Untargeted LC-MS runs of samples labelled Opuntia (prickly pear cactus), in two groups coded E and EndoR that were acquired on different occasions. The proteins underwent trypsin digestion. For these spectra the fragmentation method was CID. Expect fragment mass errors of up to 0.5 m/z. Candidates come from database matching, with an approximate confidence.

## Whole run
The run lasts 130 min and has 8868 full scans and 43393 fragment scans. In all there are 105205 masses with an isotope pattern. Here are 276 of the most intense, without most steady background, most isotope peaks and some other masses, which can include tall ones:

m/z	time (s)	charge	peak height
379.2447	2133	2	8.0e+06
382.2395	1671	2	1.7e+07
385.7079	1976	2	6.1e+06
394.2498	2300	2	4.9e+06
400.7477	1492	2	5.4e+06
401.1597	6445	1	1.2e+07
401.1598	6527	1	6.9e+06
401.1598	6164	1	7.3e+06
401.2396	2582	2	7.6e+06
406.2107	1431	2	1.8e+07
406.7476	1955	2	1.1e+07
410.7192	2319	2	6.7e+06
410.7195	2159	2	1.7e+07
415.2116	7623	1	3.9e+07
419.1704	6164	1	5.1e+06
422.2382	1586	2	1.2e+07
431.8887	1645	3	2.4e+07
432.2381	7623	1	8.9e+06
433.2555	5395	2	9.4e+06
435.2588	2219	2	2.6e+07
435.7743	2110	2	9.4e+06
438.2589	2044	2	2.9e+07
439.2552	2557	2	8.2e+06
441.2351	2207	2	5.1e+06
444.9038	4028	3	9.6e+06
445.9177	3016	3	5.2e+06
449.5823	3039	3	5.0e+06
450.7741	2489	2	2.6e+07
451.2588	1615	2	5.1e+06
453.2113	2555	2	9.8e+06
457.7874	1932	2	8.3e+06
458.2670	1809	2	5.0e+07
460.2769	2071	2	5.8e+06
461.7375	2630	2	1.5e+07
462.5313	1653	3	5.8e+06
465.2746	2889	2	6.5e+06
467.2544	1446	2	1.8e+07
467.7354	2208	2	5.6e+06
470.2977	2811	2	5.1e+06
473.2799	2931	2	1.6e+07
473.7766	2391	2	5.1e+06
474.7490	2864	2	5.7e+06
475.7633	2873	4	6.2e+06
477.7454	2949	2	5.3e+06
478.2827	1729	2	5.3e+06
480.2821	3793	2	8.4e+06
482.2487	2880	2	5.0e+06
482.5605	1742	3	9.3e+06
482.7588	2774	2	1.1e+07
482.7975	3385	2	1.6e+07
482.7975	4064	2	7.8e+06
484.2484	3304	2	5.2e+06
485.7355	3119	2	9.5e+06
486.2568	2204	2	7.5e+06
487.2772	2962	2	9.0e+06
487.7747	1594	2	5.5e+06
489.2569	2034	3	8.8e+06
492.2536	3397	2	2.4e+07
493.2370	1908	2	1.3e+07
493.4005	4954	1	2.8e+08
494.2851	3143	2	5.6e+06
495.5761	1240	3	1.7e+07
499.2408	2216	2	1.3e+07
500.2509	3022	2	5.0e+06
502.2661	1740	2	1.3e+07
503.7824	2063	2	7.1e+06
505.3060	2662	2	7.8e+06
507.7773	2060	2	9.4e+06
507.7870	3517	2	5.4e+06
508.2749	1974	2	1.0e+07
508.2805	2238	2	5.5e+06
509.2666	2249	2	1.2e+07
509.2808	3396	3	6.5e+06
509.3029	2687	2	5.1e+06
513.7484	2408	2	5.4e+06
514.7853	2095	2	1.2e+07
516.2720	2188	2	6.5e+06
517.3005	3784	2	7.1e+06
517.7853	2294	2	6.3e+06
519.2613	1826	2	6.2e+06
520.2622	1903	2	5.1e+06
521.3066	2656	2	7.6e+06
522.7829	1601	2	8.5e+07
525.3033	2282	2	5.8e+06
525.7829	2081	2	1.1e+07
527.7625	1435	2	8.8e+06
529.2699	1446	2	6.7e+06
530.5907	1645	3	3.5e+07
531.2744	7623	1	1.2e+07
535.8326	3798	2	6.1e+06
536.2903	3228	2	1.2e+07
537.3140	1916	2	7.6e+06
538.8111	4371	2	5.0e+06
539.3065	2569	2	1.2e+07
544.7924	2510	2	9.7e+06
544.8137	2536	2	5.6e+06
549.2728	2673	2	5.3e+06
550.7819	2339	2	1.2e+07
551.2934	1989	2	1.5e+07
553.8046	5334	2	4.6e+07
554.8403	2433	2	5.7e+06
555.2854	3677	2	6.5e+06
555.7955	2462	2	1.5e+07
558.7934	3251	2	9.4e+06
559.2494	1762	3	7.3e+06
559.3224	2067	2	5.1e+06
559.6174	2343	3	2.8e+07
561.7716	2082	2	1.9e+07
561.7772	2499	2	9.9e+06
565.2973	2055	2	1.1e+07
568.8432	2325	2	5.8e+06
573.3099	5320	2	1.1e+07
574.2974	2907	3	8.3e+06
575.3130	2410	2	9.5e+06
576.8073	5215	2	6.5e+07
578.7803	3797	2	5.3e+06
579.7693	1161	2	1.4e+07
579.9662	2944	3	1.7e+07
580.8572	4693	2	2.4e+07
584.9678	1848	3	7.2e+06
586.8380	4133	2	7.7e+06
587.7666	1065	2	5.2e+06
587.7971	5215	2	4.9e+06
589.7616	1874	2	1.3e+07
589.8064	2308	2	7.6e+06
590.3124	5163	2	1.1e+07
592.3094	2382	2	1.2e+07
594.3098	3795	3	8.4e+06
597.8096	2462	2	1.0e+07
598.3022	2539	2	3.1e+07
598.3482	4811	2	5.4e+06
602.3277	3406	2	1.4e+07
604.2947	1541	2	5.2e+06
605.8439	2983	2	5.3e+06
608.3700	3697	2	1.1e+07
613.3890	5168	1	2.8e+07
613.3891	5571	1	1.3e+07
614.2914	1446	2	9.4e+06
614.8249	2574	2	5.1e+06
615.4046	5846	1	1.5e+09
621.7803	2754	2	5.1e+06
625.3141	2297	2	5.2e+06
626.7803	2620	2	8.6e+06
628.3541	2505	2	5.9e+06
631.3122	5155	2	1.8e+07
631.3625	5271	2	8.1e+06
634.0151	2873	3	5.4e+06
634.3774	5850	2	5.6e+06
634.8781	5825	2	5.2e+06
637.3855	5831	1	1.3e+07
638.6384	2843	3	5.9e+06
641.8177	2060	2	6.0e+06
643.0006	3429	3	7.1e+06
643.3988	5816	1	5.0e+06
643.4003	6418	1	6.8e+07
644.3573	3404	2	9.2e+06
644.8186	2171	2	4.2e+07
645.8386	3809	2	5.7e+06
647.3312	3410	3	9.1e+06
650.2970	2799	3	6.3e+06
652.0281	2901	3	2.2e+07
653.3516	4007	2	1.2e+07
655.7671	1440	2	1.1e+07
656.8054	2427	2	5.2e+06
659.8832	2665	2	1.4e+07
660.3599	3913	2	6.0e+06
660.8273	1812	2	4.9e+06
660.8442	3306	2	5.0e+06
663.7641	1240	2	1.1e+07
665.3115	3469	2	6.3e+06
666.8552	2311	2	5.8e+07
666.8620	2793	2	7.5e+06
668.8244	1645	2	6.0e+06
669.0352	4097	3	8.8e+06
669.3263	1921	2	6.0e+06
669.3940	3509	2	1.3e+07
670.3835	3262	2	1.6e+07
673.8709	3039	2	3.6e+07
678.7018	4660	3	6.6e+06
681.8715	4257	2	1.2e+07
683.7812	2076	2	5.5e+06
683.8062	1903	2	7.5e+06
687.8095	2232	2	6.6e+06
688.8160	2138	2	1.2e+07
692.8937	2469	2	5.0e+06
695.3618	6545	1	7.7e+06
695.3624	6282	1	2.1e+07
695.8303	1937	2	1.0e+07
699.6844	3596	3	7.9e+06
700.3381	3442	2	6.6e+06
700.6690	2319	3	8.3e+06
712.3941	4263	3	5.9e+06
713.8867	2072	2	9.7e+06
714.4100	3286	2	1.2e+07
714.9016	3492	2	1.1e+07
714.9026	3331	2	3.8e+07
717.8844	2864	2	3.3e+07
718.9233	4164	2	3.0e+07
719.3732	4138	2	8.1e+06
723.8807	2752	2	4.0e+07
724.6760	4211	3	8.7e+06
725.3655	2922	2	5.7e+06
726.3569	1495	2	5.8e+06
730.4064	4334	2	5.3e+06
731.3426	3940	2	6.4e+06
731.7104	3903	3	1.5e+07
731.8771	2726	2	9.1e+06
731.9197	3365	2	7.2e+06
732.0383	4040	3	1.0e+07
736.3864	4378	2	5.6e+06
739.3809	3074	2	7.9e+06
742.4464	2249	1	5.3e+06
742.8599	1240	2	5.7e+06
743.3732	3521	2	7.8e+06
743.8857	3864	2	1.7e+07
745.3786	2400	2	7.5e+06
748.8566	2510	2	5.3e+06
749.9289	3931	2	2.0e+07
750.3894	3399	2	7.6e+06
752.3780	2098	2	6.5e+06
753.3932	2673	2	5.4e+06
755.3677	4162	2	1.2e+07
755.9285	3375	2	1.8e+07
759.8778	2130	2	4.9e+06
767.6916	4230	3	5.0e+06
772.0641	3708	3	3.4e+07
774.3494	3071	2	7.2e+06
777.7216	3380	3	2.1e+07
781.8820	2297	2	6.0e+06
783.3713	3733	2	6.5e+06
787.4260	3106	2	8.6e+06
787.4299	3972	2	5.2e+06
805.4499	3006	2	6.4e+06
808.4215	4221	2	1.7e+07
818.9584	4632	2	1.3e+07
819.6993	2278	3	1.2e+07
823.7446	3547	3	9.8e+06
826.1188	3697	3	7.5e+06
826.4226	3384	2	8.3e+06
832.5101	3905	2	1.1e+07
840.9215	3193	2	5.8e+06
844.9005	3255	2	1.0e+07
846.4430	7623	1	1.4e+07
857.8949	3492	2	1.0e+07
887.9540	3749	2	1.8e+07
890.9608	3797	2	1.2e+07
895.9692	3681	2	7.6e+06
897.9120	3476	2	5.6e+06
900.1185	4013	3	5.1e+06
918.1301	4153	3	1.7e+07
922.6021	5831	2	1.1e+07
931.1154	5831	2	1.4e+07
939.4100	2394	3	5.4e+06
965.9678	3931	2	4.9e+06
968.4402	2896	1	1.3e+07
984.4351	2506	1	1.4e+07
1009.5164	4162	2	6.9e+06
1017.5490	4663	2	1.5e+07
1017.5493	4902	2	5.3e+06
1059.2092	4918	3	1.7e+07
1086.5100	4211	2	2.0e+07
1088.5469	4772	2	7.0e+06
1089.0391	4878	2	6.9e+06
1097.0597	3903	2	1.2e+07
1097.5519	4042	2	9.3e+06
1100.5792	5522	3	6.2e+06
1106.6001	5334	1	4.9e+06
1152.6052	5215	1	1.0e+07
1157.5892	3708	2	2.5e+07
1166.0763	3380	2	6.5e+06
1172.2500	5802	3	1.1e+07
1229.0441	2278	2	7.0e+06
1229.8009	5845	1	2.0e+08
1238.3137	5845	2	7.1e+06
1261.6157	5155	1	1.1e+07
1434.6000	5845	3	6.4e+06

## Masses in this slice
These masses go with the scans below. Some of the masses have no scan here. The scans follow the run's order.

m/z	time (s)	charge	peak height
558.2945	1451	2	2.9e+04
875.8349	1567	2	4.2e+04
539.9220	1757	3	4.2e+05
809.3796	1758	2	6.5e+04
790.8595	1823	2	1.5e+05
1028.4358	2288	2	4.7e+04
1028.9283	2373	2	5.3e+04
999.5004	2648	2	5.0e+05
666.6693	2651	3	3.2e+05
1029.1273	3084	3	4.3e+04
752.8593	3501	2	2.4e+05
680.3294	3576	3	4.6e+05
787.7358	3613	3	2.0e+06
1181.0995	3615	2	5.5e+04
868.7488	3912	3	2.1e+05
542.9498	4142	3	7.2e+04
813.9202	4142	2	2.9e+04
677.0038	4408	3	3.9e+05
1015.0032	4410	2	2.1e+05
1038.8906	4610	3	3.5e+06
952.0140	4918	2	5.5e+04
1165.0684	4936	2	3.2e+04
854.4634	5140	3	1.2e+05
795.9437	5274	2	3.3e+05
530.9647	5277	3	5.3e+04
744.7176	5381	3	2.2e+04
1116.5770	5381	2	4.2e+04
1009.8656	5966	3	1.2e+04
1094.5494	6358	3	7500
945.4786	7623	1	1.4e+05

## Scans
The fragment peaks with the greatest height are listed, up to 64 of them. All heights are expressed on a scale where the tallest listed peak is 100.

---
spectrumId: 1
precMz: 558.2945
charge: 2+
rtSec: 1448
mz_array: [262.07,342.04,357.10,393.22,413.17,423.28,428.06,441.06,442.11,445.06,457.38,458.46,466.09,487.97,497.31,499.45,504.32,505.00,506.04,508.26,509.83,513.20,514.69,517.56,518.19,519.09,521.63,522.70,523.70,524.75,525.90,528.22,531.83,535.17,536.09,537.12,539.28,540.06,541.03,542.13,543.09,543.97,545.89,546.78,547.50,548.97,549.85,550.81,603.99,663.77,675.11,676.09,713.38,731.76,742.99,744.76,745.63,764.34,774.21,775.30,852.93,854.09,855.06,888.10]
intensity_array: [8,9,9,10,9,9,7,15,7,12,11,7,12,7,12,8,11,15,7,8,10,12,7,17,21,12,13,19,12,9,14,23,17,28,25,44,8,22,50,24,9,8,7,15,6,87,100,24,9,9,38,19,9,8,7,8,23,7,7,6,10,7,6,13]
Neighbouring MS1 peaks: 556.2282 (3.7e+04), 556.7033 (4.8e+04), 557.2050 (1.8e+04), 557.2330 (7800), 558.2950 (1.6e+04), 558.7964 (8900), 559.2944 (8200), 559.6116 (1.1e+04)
Putative peptide: INNVAENVSR, probability 0.98
Matched peaks:
m/z 262.07: y(2)
m/z 603.99: y(5)
m/z 675.11: y(6)
m/z 774.21: y(7)
m/z 888.10: y(8)
m/z 342.04: b(3)
m/z 441.06: b(4)
m/z 413.17: a(4)
m/z 548.97: precursor-H2O 2+
m/z 676.09: y(6) M+1

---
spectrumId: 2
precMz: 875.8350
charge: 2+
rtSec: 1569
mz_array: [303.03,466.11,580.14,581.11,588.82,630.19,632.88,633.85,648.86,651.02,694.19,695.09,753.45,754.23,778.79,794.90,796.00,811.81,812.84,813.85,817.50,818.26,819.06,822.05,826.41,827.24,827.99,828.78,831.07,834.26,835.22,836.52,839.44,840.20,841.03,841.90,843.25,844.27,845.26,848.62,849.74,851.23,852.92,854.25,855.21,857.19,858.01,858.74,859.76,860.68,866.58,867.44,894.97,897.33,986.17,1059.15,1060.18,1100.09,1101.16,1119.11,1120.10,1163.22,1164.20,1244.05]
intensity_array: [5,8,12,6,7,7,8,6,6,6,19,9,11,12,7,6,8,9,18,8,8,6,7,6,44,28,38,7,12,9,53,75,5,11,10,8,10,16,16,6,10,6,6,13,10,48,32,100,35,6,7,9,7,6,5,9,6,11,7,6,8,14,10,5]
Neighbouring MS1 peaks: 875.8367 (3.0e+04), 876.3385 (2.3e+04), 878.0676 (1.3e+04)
Putative peptide: DEM[Oxidation]DGSNEYNNYQR, probability 0.90
Matched peaks:
m/z 303.03: y(2)
m/z 466.11: y(3)
m/z 580.14: y(4)
m/z 694.19: y(5)
m/z 857.19: y(6)
m/z 986.17: y(7)
m/z 1100.09: y(8)
m/z 651.02: b(6)
m/z 840.20: y(6)-NH3
m/z 632.88: b(6)-H2O
m/z 581.11: y(4) M+1
m/z 695.09: y(5) M+1
m/z 858.01: y(6) M+1
m/z 1101.16: y(8) M+1

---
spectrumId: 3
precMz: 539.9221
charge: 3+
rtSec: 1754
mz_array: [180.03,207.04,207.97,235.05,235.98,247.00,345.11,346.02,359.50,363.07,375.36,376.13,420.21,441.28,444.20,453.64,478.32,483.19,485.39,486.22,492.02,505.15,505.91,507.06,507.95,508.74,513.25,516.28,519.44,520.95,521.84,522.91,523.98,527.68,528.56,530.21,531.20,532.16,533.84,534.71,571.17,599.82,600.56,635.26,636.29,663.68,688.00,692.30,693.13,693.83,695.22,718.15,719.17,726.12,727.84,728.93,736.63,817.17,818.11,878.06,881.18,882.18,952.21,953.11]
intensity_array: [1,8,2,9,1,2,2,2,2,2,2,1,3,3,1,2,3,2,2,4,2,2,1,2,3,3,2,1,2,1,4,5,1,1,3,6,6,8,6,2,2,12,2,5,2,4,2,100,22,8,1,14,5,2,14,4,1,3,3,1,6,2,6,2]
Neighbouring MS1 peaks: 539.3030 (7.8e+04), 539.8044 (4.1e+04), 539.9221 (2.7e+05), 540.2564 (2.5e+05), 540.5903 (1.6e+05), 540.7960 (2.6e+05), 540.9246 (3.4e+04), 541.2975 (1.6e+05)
Putative peptide: YASPSKNSRYDDSK, probability 0.85
Matched peaks:
m/z 600.56: y(10) 2+
m/z 692.30: y(12) 2+
m/z 235.05: b(2)
m/z 635.26: b(11) 2+
m/z 207.04: a(2)

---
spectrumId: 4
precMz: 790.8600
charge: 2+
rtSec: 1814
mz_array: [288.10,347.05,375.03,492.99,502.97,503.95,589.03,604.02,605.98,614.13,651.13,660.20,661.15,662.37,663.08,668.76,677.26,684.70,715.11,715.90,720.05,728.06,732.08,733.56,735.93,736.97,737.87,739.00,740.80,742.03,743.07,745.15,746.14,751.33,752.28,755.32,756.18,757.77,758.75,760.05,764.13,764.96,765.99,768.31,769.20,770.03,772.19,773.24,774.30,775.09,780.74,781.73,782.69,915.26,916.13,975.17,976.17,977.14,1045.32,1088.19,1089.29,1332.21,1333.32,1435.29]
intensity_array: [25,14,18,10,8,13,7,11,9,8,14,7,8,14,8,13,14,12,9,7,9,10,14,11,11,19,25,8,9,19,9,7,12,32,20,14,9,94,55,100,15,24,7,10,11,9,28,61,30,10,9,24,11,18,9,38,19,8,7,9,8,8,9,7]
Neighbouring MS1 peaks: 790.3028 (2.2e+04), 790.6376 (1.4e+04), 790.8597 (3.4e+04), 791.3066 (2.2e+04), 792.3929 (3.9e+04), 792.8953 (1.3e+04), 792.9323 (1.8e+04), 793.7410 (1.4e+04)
Putative peptide: TM[Oxidation]DEINEQTENLK, probability 0.90
Matched peaks:
m/z 975.17: y(8)
m/z 492.99: b(4)
m/z 781.73: precursor-H2O 2+
m/z 976.17: y(8) M+1

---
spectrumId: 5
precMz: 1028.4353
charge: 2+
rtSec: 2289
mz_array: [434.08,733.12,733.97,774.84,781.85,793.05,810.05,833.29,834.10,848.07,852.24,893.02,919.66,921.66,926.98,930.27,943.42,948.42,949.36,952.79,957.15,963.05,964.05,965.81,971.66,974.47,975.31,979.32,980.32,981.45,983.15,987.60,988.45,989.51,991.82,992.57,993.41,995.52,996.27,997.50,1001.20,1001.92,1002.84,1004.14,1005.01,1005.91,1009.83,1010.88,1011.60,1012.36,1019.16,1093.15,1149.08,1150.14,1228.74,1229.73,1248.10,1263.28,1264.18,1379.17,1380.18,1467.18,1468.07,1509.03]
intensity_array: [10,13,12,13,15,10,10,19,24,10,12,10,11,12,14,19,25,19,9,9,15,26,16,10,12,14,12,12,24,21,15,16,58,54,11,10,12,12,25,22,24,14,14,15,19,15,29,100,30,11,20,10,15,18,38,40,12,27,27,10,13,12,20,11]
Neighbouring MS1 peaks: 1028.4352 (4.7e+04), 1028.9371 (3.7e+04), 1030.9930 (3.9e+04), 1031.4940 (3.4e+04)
Putative peptide: VASDSEGFNGEDDGELTEGK, probability 0.99
Matched peaks:
m/z 434.08: y(4)
m/z 733.12: y(7)
m/z 848.07: y(8)
m/z 963.05: y(9)
m/z 1149.08: y(11)
m/z 1263.28: y(12)
m/z 943.42: y(18) 2+
m/z 793.05: b(8)
m/z 1093.15: b(11)
m/z 1380.18: b(14)
m/z 1019.16: precursor-H2O 2+
m/z 1264.18: y(12) M+1

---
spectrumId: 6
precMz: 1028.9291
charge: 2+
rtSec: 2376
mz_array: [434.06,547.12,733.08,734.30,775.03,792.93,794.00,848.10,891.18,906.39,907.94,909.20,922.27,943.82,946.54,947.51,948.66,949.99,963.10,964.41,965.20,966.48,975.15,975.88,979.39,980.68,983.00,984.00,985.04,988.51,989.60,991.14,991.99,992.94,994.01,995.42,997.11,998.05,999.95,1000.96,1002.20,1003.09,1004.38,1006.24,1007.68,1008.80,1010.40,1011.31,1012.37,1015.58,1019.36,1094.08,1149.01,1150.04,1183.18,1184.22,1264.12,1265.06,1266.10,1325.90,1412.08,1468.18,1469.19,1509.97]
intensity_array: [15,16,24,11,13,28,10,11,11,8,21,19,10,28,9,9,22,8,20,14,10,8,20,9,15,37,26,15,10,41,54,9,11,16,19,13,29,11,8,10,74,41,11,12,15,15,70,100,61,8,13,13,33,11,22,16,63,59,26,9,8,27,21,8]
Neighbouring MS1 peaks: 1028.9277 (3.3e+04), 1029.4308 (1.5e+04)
Compared with scan 5, the neutral mass is about 0.99 Da heavier. Shared peaks include that scan's b(8), y(4), y(7), y(8), y(9), y(11) and y(18) 2+.
Putative peptide: VASDSEGFN[Deamidated]GEDDGELTEGK, probability 0.98
Matched peaks:
m/z 434.06: y(4)
m/z 547.12: y(5)
m/z 733.08: y(7)
m/z 848.10: y(8)
m/z 963.10: y(9)
m/z 1149.01: y(11)
m/z 1264.12: y(12)
m/z 1468.18: y(14)
m/z 943.82: y(18) 2+
m/z 792.93: b(8)
m/z 907.94: b(9)
m/z 1094.08: b(11)
m/z 775.03: b(8)-H2O
m/z 891.18: b(9)-NH3 or y(17)-H2O 2+
m/z 794.00: b(8) M+1
m/z 1150.04: y(11) M+1
m/z 1265.06: y(12) M+1
m/z 1469.19: y(14) M+1

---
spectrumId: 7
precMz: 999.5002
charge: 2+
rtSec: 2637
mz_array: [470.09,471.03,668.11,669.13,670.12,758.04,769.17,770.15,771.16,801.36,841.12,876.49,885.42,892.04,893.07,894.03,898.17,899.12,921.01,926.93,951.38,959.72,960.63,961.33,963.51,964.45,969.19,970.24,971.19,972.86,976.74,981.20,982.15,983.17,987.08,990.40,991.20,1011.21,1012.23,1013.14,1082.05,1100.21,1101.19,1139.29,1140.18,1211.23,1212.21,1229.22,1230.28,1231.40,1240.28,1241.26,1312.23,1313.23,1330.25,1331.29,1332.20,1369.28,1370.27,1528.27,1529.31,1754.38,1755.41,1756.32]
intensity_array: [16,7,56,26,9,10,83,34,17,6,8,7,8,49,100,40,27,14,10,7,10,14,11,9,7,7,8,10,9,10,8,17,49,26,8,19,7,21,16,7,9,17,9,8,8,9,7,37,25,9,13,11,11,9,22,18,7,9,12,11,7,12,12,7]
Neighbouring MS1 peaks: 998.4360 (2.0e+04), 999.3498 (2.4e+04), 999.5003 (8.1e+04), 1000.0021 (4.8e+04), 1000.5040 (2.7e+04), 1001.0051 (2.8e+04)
Putative peptide: VEVETAETQLETPTPEPK, probability 0.99
Matched peaks:
m/z 470.09: y(4)
m/z 668.11: y(6)
m/z 769.17: y(7)
m/z 898.17: y(8)
m/z 1011.21: y(9)
m/z 1139.29: y(10)
m/z 1240.28: y(11)
m/z 1369.28: y(12)
m/z 885.42: y(16) 2+
m/z 758.04: b(7)
m/z 987.08: b(9)
m/z 1100.21: b(10)
m/z 1229.22: b(11)
m/z 1330.25: b(12)
m/z 1528.27: b(14)
m/z 1754.38: b(16)
m/z 841.12: b(8)-H2O
m/z 969.19: b(9)-H2O
m/z 970.24: b(9)-NH3
m/z 1211.23: b(11)-H2O
m/z 1312.23: b(12)-H2O
m/z 990.40: precursor-H2O 2+
m/z 471.03: y(4) M+1
m/z 669.13: y(6) M+1
m/z 770.15: y(7) M+1
m/z 899.12: y(8) M+1
m/z 1012.23: y(9) M+1
m/z 1101.19: b(10) M+1
m/z 1230.28: b(11) M+1
m/z 1241.26: y(11) M+1
m/z 1313.23: b(12)-H2O M+1
m/z 1331.29: b(12) M+1
m/z 1529.31: b(14) M+1
m/z 1755.41: b(16) M+1

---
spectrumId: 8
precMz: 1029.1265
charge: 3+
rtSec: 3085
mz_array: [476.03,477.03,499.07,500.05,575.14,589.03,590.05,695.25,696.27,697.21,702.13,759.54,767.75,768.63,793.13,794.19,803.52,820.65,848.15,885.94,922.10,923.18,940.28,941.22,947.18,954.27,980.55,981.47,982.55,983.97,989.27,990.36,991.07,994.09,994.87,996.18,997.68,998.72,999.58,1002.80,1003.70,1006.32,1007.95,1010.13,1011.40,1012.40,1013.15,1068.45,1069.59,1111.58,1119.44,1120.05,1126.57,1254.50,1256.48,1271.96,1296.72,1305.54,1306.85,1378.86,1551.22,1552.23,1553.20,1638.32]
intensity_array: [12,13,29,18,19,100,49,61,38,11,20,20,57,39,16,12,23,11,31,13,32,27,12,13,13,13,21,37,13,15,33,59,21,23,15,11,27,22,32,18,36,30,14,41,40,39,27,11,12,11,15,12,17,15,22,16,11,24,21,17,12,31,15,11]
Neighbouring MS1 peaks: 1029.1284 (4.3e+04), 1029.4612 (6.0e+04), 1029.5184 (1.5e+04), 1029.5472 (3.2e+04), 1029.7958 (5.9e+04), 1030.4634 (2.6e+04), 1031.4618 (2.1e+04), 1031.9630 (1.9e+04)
Putative peptide: SSGVNVQYYEHESAPTGTC[Carbamidomethyl]AVC[Carbamidomethyl]IVDGER, probability 0.90
Matched peaks:
m/z 476.03: y(4)
m/z 575.14: y(5)
m/z 767.75: y(14) 2+
m/z 803.52: y(15) 2+
m/z 1271.96: y(22) 2+
m/z 1119.44: b(21) 2+
m/z 1256.48: b(23) 2+
m/z 1305.54: b(24) 2+
m/z 981.47: b(9)-NH3
m/z 1296.72: b(24)-H2O 2+
m/z 848.15: y(7) or y(22) 3+
m/z 982.55: b(9)-NH3 M+1

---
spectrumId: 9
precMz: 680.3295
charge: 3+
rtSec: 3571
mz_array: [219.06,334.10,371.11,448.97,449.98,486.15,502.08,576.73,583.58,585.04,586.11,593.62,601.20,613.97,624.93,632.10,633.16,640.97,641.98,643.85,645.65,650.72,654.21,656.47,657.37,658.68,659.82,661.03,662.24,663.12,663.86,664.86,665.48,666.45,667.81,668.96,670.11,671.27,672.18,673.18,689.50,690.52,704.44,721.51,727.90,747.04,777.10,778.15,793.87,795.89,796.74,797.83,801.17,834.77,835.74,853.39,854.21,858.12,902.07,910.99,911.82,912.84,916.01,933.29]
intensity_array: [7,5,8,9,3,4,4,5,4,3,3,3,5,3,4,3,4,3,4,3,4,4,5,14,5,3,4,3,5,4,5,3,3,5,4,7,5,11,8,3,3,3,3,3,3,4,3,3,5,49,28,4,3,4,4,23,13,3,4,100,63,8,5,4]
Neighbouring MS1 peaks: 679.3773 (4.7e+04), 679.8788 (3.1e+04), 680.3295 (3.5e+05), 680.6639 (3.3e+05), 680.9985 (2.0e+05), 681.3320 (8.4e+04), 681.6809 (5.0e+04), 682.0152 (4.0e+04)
Putative peptide: AFDDPDIIHVDDTVDPVR, probability 0.99
Matched peaks:
m/z 371.11: y(3)
m/z 486.15: y(4)
m/z 801.17: y(7)
m/z 795.89: y(14) 2+
m/z 853.39: y(15) 2+
m/z 910.99: y(16) 2+
m/z 219.06: b(2)
m/z 334.10: b(3)
m/z 448.97: b(4)
m/z 449.98: b(4) M+1

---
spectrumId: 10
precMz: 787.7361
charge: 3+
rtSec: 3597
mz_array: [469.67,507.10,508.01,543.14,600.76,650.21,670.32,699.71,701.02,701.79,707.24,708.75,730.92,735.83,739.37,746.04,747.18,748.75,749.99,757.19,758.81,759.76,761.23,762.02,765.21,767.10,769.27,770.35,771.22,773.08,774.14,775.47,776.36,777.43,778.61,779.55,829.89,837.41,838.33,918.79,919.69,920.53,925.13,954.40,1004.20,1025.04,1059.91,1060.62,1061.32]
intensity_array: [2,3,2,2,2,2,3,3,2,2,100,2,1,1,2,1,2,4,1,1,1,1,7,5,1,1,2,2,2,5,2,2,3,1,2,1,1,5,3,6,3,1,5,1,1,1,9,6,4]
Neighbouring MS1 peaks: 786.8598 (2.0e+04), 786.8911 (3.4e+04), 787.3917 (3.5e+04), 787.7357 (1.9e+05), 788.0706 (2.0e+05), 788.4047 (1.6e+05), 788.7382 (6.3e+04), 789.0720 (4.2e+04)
Putative peptide: ELPNAYQFVVDM[Oxidation]PGVRPGEVK, probability 0.99
Matched peaks:
m/z 837.41: y(15) 2+
m/z 1059.91: y(19) 2+
m/z 707.24: y(19) 3+
m/z 670.32: b(6)-H2O

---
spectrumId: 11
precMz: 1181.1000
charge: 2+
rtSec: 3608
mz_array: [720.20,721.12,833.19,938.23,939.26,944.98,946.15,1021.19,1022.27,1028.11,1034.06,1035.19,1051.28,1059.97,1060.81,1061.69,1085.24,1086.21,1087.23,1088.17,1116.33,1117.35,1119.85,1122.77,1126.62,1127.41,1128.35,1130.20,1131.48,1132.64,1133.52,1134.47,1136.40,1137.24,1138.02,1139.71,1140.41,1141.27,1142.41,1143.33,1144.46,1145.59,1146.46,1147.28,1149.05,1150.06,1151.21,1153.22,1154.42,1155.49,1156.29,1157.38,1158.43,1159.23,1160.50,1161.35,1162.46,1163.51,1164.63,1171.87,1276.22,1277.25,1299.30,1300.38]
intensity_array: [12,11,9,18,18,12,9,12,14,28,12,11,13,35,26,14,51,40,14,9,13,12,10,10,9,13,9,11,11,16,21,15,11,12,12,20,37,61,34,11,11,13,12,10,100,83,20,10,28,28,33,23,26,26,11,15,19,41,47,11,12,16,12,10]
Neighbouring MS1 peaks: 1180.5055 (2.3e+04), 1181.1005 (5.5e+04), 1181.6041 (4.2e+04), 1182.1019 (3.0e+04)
Putative peptide: ELPNAYQFVVDM[Oxidation]PGVRPGEVK, probability 0.90
Matched peaks:
m/z 1085.24: y(10)
m/z 1059.97: y(19) 2+
m/z 1086.21: y(10) M+1

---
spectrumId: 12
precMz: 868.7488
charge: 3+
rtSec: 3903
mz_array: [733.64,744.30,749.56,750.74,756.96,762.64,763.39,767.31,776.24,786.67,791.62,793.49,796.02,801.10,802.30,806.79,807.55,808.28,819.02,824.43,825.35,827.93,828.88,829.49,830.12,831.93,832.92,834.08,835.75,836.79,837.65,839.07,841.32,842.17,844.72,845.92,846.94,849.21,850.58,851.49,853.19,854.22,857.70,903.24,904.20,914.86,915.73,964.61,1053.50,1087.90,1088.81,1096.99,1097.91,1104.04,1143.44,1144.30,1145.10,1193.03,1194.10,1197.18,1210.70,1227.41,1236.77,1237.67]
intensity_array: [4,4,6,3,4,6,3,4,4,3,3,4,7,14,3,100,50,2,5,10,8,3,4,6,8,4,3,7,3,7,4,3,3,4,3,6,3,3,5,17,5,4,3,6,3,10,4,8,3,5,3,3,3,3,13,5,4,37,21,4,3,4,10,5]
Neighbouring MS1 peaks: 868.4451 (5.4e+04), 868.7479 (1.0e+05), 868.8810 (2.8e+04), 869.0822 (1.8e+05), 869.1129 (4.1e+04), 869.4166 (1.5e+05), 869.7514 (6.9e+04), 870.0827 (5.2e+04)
Putative peptide: DAPM[Oxidation]FVVGVNEHEYKPDLDIVSN, probability 0.60
Matched peaks:
m/z 914.86: y(16) 2+
m/z 806.79: y(21) 3+
m/z 1143.44: b(20) 2+
m/z 1193.03: b(21) 2+
m/z 1236.77: b(22) 2+

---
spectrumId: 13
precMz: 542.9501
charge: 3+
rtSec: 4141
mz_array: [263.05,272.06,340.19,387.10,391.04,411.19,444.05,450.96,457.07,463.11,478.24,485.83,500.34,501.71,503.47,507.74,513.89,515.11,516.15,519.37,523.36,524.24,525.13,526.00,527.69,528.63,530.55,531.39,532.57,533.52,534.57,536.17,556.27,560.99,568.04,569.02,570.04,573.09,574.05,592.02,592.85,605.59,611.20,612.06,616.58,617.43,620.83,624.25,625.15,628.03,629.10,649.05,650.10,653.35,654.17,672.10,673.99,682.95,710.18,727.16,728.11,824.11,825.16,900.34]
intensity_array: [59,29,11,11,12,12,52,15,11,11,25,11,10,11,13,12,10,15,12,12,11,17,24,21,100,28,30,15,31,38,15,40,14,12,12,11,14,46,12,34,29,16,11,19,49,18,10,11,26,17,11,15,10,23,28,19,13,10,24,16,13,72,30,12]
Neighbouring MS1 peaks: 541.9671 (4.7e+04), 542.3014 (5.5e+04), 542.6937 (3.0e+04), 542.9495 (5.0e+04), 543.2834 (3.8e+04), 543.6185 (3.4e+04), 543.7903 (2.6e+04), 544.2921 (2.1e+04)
Putative peptide: SVNDVLVEVVEGDPR, probability 0.99
Matched peaks:
m/z 272.06: y(2)
m/z 387.10: y(3)
m/z 444.05: y(4)
m/z 573.09: y(5)
m/z 672.10: y(6)
m/z 900.34: y(8)
m/z 500.34: y(9) 2+
m/z 515.11: b(5)
m/z 478.24: b(9) 2+
m/z 527.69: b(10) 2+
m/z 592.02: b(11) 2+
m/z 620.83: b(12) 2+
m/z 611.20: b(6)-NH3
m/z 727.16: b(7) or b(14) 2+
m/z 574.05: y(5) M+1

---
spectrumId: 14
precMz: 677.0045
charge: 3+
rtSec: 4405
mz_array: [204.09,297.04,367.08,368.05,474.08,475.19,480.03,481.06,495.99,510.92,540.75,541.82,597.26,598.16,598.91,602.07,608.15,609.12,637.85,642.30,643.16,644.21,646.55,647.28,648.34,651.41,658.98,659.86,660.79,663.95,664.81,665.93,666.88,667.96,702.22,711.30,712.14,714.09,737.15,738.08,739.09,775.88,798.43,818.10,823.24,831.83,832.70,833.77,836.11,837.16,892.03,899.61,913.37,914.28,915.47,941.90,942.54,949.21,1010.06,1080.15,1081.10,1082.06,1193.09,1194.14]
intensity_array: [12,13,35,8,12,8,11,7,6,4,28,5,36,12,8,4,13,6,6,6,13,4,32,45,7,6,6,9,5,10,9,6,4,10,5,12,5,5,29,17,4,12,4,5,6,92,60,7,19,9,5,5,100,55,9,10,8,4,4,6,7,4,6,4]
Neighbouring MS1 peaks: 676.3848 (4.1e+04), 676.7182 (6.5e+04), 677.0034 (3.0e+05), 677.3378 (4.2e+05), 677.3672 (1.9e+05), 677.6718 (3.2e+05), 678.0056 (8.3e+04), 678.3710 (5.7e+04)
Putative peptide: GPGTAM[Oxidation]EYSVALVEQLYGK, probability 0.90
Matched peaks:
m/z 204.09: y(2)
m/z 367.08: y(3)
m/z 480.03: y(4)
m/z 608.15: y(5)
m/z 737.15: y(6)
m/z 836.11: y(7)
m/z 949.21: y(8)
m/z 510.92: y(9) 2+
m/z 659.86: b(7)
m/z 1080.15: b(11)
m/z 540.75: b(11) 2+
m/z 597.26: b(12) 2+
m/z 647.28: b(13) 2+
m/z 711.30: b(14) 2+
m/z 831.83: b(16) 2+
m/z 913.37: b(17) 2+
m/z 941.90: b(18) 2+
m/z 495.99: b(10)-H2O 2+
m/z 702.22: b(14)-H2O 2+
m/z 368.05: y(3) M+1
m/z 609.12: y(5) M+1
m/z 660.79: b(7) M+1
m/z 738.08: y(6) M+1
m/z 837.16: y(7) M+1

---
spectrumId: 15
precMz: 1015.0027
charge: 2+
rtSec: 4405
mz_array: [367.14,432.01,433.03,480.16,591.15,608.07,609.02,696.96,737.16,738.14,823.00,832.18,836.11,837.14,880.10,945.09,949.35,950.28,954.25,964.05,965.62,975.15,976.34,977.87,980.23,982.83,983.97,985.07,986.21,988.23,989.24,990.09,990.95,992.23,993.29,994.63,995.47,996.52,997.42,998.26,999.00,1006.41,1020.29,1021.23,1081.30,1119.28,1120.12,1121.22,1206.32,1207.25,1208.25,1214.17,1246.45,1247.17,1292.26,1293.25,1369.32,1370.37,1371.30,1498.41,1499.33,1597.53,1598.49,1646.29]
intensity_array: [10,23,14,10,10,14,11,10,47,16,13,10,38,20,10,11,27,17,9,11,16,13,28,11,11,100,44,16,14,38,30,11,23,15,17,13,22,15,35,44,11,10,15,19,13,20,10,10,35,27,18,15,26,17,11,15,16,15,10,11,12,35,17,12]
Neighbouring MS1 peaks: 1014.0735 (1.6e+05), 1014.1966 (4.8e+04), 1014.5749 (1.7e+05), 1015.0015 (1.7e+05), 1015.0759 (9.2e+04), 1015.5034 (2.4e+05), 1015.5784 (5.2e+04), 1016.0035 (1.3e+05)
Same neutral mass as scan 14, in a different charge state and at about the same time. Recurring here: that scan's y(3), y(4), y(5), y(6), y(7) and y(8).
Putative peptide: GPGTAM[Oxidation]EYSVALVEQLYGK, probability 0.99
Matched peaks:
m/z 367.14: y(3)
m/z 480.16: y(4)
m/z 608.07: y(5)
m/z 737.16: y(6)
m/z 836.11: y(7)
m/z 949.35: y(8)
m/z 1020.29: y(9)
m/z 1119.28: y(10)
m/z 1206.32: y(11)
m/z 1369.32: y(12)
m/z 1498.41: y(13)
m/z 823.00: b(8)
m/z 1292.26: b(13)
m/z 738.14: y(6) M+1
m/z 837.14: y(7) M+1
m/z 950.28: y(8) M+1
m/z 1120.12: y(10) M+1
m/z 1207.25: y(11) M+1
m/z 1370.37: y(12) M+1
m/z 1499.33: y(13) M+1

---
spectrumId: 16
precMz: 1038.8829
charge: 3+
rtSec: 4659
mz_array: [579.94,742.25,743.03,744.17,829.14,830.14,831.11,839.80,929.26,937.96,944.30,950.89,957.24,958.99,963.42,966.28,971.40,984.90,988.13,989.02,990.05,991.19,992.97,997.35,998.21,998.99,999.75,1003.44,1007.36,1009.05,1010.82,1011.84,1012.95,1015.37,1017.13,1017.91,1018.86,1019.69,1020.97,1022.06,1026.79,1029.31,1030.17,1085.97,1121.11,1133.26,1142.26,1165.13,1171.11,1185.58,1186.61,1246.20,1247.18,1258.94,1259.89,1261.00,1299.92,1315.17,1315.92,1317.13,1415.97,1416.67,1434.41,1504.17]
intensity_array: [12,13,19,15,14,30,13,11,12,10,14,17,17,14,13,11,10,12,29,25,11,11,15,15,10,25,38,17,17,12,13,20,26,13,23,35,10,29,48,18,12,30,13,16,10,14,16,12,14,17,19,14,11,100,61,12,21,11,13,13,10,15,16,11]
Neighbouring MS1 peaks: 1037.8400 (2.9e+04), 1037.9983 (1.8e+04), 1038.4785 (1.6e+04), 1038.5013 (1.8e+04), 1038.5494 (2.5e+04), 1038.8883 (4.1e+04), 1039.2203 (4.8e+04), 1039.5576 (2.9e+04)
Putative peptide: ILVGGSTIESEGNFVQPTIVEISPDADVVK selected as M+1, probability 0.35
Matched peaks:
m/z 743.03: y(7)
m/z 830.14: y(8)
m/z 957.24: b(10)
m/z 1085.97: b(21) 2+
m/z 1434.41: b(28) 2+
m/z 929.26: y(17) 2+ or a(10)
m/z 831.11: y(8) M+1

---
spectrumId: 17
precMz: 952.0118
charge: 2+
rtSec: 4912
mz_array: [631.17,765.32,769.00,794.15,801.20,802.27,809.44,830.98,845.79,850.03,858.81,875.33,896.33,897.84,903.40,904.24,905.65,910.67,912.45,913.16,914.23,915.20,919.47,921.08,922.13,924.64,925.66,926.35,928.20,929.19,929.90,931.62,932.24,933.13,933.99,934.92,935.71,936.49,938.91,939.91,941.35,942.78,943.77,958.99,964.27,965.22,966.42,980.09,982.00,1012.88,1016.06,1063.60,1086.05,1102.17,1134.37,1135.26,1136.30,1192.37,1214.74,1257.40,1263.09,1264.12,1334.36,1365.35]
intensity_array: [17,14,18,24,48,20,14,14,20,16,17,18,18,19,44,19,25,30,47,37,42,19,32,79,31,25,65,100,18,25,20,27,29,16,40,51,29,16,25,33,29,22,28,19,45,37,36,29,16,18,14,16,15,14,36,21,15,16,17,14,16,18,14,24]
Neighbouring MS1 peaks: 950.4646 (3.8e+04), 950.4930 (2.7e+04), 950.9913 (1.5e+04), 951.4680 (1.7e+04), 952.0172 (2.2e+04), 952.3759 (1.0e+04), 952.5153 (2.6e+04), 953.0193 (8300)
Putative peptide: APELQTEAVYGLTEILR, probability 0.85
Matched peaks:
m/z 631.17: y(5)
m/z 801.20: y(7)
m/z 964.27: y(8)
m/z 1134.37: y(10)
m/z 769.00: b(7)
m/z 1102.17: b(10)
m/z 942.78: precursor-H2O 2+
m/z 802.27: y(7) M+1
m/z 1135.26: y(10) M+1

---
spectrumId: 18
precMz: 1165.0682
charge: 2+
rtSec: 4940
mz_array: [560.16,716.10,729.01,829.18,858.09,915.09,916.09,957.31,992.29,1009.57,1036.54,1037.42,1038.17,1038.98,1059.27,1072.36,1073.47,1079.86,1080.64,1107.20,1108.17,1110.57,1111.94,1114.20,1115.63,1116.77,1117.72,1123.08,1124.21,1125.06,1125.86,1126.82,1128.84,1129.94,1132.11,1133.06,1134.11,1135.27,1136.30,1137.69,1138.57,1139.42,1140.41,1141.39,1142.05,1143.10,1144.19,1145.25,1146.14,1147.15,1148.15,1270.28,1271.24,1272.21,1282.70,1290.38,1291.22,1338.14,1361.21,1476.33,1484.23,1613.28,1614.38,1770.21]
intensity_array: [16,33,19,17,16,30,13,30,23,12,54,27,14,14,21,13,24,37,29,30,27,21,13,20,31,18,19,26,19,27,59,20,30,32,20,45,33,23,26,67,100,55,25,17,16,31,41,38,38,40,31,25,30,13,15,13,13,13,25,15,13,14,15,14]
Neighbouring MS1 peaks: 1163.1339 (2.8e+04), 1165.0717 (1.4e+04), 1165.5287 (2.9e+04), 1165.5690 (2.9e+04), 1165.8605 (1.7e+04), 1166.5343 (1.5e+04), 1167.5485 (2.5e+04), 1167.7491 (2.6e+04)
Putative peptide: GISPVFDEDVYDYLGVENAVK, probability 0.90
Matched peaks:
m/z 560.16: y(5)
m/z 829.18: y(8)
m/z 992.29: y(9)
m/z 1107.20: y(10)
m/z 1270.28: y(11)
m/z 1036.54: y(18) 2+
m/z 1079.86: y(19) 2+
m/z 1136.30: y(20) 2+
m/z 1059.27: b(10)
m/z 716.10: y(7) or b(7)
m/z 1613.28: b(14) or y(14)

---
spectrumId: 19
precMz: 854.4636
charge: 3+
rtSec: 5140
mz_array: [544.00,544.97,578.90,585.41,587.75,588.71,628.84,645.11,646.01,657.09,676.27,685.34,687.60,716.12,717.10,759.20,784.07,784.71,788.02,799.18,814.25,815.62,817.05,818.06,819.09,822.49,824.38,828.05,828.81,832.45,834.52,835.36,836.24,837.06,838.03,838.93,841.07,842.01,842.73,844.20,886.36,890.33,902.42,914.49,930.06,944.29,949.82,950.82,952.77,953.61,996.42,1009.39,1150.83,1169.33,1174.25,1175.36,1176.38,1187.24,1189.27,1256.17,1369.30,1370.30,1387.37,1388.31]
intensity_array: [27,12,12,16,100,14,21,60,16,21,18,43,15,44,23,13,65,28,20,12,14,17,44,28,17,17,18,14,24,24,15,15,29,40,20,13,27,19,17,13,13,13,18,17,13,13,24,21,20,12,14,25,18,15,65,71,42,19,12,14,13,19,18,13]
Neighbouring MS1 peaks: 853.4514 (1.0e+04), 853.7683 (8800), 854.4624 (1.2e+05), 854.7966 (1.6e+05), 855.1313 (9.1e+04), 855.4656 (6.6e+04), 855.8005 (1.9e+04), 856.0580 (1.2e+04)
Putative peptide: IELSTLTQTSISLPFITATQDGPK, probability 0.90
Matched peaks:
m/z 645.11: y(6)
m/z 716.12: y(7)
m/z 817.05: y(8)
m/z 1174.25: y(11)
m/z 587.75: y(11) 2+
m/z 687.60: y(13) 2+
m/z 788.02: y(15) 2+
m/z 902.42: y(17) 2+
m/z 952.77: y(18) 2+
m/z 657.09: b(6)
m/z 886.36: b(8)
m/z 799.18: y(8)-H2O
m/z 685.34: b(13)-H2O 2+
m/z 949.82: b(18)-H2O 2+
m/z 544.00: y(5) or b(5)
m/z 1009.39: y(19) 2+ or b(19) 2+
m/z 646.01: y(6) M+1
m/z 717.10: y(7) M+1
m/z 818.06: y(8) M+1

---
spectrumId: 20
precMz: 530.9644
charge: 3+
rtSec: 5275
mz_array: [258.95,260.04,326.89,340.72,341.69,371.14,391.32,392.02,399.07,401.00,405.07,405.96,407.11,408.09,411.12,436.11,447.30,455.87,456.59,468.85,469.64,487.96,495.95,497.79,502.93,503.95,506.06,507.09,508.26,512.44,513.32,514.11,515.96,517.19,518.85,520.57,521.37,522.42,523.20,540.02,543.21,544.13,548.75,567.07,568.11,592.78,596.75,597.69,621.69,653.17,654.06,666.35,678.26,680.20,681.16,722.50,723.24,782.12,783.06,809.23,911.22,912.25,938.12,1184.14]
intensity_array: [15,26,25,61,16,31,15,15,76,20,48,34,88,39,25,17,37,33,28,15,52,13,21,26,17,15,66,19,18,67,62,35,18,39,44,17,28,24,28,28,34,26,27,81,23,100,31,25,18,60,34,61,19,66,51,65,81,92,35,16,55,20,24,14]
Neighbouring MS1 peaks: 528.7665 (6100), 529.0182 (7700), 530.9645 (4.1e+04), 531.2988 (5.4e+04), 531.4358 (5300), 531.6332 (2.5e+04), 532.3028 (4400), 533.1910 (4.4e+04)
Putative peptide: IGDIPAIEEFVFLK, probability 0.99
Matched peaks:
m/z 260.04: y(2)
m/z 407.11: y(3)
m/z 506.06: y(4)
m/z 653.17: y(5)
m/z 782.12: y(6)
m/z 911.22: y(7)
m/z 455.87: y(7) 2+
m/z 512.44: y(8) 2+
m/z 596.75: y(10) 2+
m/z 399.07: b(4)
m/z 495.95: b(5)
m/z 567.07: b(6)
m/z 680.20: b(7)
m/z 340.72: b(7) 2+
m/z 809.23: b(8)
m/z 405.07: b(8) 2+
m/z 938.12: b(9)
m/z 469.64: b(9) 2+
m/z 543.21: b(10) 2+
m/z 592.78: b(11) 2+
m/z 666.35: b(12) 2+
m/z 723.24: b(13) 2+
m/z 507.09: y(4) M+1
m/z 568.11: b(6) M+1
m/z 654.06: y(5) M+1
m/z 783.06: y(6) M+1
m/z 912.25: y(7) M+1

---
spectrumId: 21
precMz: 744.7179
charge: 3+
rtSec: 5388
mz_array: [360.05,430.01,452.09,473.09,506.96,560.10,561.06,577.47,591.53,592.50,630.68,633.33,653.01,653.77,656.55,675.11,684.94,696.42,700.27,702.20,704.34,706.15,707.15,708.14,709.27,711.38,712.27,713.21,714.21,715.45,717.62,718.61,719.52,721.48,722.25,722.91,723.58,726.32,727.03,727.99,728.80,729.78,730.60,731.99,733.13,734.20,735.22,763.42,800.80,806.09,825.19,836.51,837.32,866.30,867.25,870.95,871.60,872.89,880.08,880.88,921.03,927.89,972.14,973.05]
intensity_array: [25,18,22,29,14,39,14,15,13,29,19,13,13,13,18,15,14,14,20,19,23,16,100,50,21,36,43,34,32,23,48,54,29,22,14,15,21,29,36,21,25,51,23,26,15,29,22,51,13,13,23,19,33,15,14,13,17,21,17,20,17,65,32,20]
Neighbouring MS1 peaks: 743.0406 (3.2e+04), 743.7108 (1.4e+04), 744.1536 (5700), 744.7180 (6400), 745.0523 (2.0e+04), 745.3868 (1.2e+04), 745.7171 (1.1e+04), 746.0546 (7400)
Putative peptide: [Gln->pyro-Glu]-QLDKPFLM[Oxidation]PIEDVFSIQGR, probability 0.99
Matched peaks:
m/z 360.05: y(3)
m/z 473.09: y(4)
m/z 560.10: y(5)
m/z 707.15: y(6)
m/z 806.09: y(7)
m/z 630.68: y(11) 2+
m/z 704.34: y(12) 2+
m/z 712.27: b(6)
m/z 825.19: b(7)
m/z 972.14: b(8)
m/z 763.42: b(13) 2+
m/z 837.32: b(14) 2+
m/z 927.89: b(16)-H2O 2+
m/z 561.06: y(5) M+1
m/z 708.14: y(6) M+1
m/z 973.05: b(8) M+1

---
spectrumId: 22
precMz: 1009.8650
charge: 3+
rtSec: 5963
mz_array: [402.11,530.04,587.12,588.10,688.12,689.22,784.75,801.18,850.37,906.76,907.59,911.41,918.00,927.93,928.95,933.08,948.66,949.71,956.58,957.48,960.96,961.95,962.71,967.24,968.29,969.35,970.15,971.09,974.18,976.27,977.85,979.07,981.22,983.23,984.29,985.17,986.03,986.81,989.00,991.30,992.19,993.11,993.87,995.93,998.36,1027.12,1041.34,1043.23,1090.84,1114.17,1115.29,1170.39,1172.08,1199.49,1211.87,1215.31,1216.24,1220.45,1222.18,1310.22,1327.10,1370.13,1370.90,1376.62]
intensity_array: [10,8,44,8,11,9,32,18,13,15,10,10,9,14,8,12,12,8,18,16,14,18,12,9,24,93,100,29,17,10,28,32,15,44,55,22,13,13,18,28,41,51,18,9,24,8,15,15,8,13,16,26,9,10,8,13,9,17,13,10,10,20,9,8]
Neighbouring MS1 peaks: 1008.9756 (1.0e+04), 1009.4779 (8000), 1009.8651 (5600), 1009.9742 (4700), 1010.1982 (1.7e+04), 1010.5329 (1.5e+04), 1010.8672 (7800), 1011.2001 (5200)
Putative peptide: VLDLENNWETISTAIITANQLTGQLNR, probability 0.90
Matched peaks:
m/z 402.11: y(3)
m/z 530.04: y(4)
m/z 587.12: y(5)
m/z 688.12: y(6)
m/z 801.18: y(7)
m/z 1043.23: y(9)
m/z 1215.31: y(11)
m/z 1115.29: y(20) 2+
m/z 984.29: b(8)
m/z 850.37: b(15) 2+
m/z 906.76: b(16) 2+
m/z 993.11: b(18) 2+
m/z 1170.39: b(21) 2+
m/z 1370.13: b(25) 2+
m/z 911.41: y(8)-H2O
m/z 967.24: b(8)-NH3
m/z 784.75: b(14)-H2O 2+
m/z 1211.87: b(22)-H2O 2+
m/z 588.10: y(5) M+1
m/z 985.17: b(8) M+1
m/z 1216.24: y(11) M+1

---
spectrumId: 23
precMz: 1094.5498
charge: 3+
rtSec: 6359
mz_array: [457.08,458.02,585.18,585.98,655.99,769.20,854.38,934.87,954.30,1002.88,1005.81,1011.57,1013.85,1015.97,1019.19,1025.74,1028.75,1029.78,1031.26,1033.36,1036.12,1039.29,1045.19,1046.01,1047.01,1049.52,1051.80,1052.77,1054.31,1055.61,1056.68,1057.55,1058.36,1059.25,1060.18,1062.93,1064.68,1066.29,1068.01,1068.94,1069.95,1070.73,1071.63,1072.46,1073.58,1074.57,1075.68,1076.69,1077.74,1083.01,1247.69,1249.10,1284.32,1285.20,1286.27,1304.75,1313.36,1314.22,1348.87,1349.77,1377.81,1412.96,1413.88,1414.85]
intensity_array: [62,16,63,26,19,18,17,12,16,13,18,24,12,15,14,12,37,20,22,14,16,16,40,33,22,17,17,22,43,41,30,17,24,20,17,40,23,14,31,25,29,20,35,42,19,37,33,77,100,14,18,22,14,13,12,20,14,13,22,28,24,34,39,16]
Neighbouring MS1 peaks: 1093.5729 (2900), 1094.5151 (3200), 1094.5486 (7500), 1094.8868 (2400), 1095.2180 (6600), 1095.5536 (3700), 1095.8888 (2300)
Putative peptide: QIGDEEIDEAALEQALAAAVTC[Carbamidomethyl]TILAGAGPQR, probability 0.90
Matched peaks:
m/z 457.08: y(4)
m/z 585.18: y(6)
m/z 769.20: y(8)
m/z 1249.10: y(25) 2+
m/z 1284.32: b(12)
m/z 1069.95: b(21) 2+
m/z 1377.81: b(27) 2+
m/z 1412.96: b(28) 2+
m/z 854.38: b(16)-H2O 2+
m/z 1304.75: b(25)-H2O 2+
m/z 934.87: y(19) 2+ or b(18) 2+
m/z 458.02: y(4) M+1
m/z 1285.20: b(12) M+1

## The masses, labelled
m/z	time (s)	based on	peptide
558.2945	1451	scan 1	INNVAENVSR
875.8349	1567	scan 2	DEM[Oxidation]DGSNEYNNYQR
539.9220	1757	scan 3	YASPSKNSRYDDSK
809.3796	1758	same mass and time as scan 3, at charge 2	YASPSKNSRYDDSK
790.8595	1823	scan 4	TM[Oxidation]DEINEQTENLK
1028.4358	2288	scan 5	VASDSEGFNGEDDGELTEGK
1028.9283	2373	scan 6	VASDSEGFN[Deamidated]GEDDGELTEGK
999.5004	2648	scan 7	VEVETAETQLETPTPEPK
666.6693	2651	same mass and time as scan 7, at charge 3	VEVETAETQLETPTPEPK
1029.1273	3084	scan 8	SSGVNVQYYEHESAPTGTC[Carbamidomethyl]AVC[Carbamidomethyl]IVDGER
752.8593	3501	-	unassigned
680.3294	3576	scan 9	AFDDPDIIHVDDTVDPVR
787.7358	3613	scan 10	ELPNAYQFVVDM[Oxidation]PGVRPGEVK
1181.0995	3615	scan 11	ELPNAYQFVVDM[Oxidation]PGVRPGEVK
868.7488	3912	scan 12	DAPM[Oxidation]FVVGVNEHEYKPDLDIVSN (uncertain)
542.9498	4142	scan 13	SVNDVLVEVVEGDPR
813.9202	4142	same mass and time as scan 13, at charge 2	SVNDVLVEVVEGDPR
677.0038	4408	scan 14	GPGTAM[Oxidation]EYSVALVEQLYGK
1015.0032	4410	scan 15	GPGTAM[Oxidation]EYSVALVEQLYGK
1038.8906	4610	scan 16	ILVGGSTIESEGNFVQPTIVEISPDADVVK selected as M+1 (only a guess)
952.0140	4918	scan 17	APELQTEAVYGLTEILR
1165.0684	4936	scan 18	GISPVFDEDVYDYLGVENAVK
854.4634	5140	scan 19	IELSTLTQTSISLPFITATQDGPK
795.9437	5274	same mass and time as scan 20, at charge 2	IGDIPAIEEFVFLK
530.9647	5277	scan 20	IGDIPAIEEFVFLK
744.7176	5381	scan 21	[Gln->pyro-Glu]-QLDKPFLM[Oxidation]PIEDVFSIQGR
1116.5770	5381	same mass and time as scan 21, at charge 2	[Gln->pyro-Glu]-QLDKPFLM[Oxidation]PIEDVFSIQGR
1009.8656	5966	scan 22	VLDLENNWETISTAIITANQLTGQLNR
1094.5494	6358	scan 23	QIGDEEIDEAALEQALAAAVTC[Carbamidomethyl]TILAGAGPQR
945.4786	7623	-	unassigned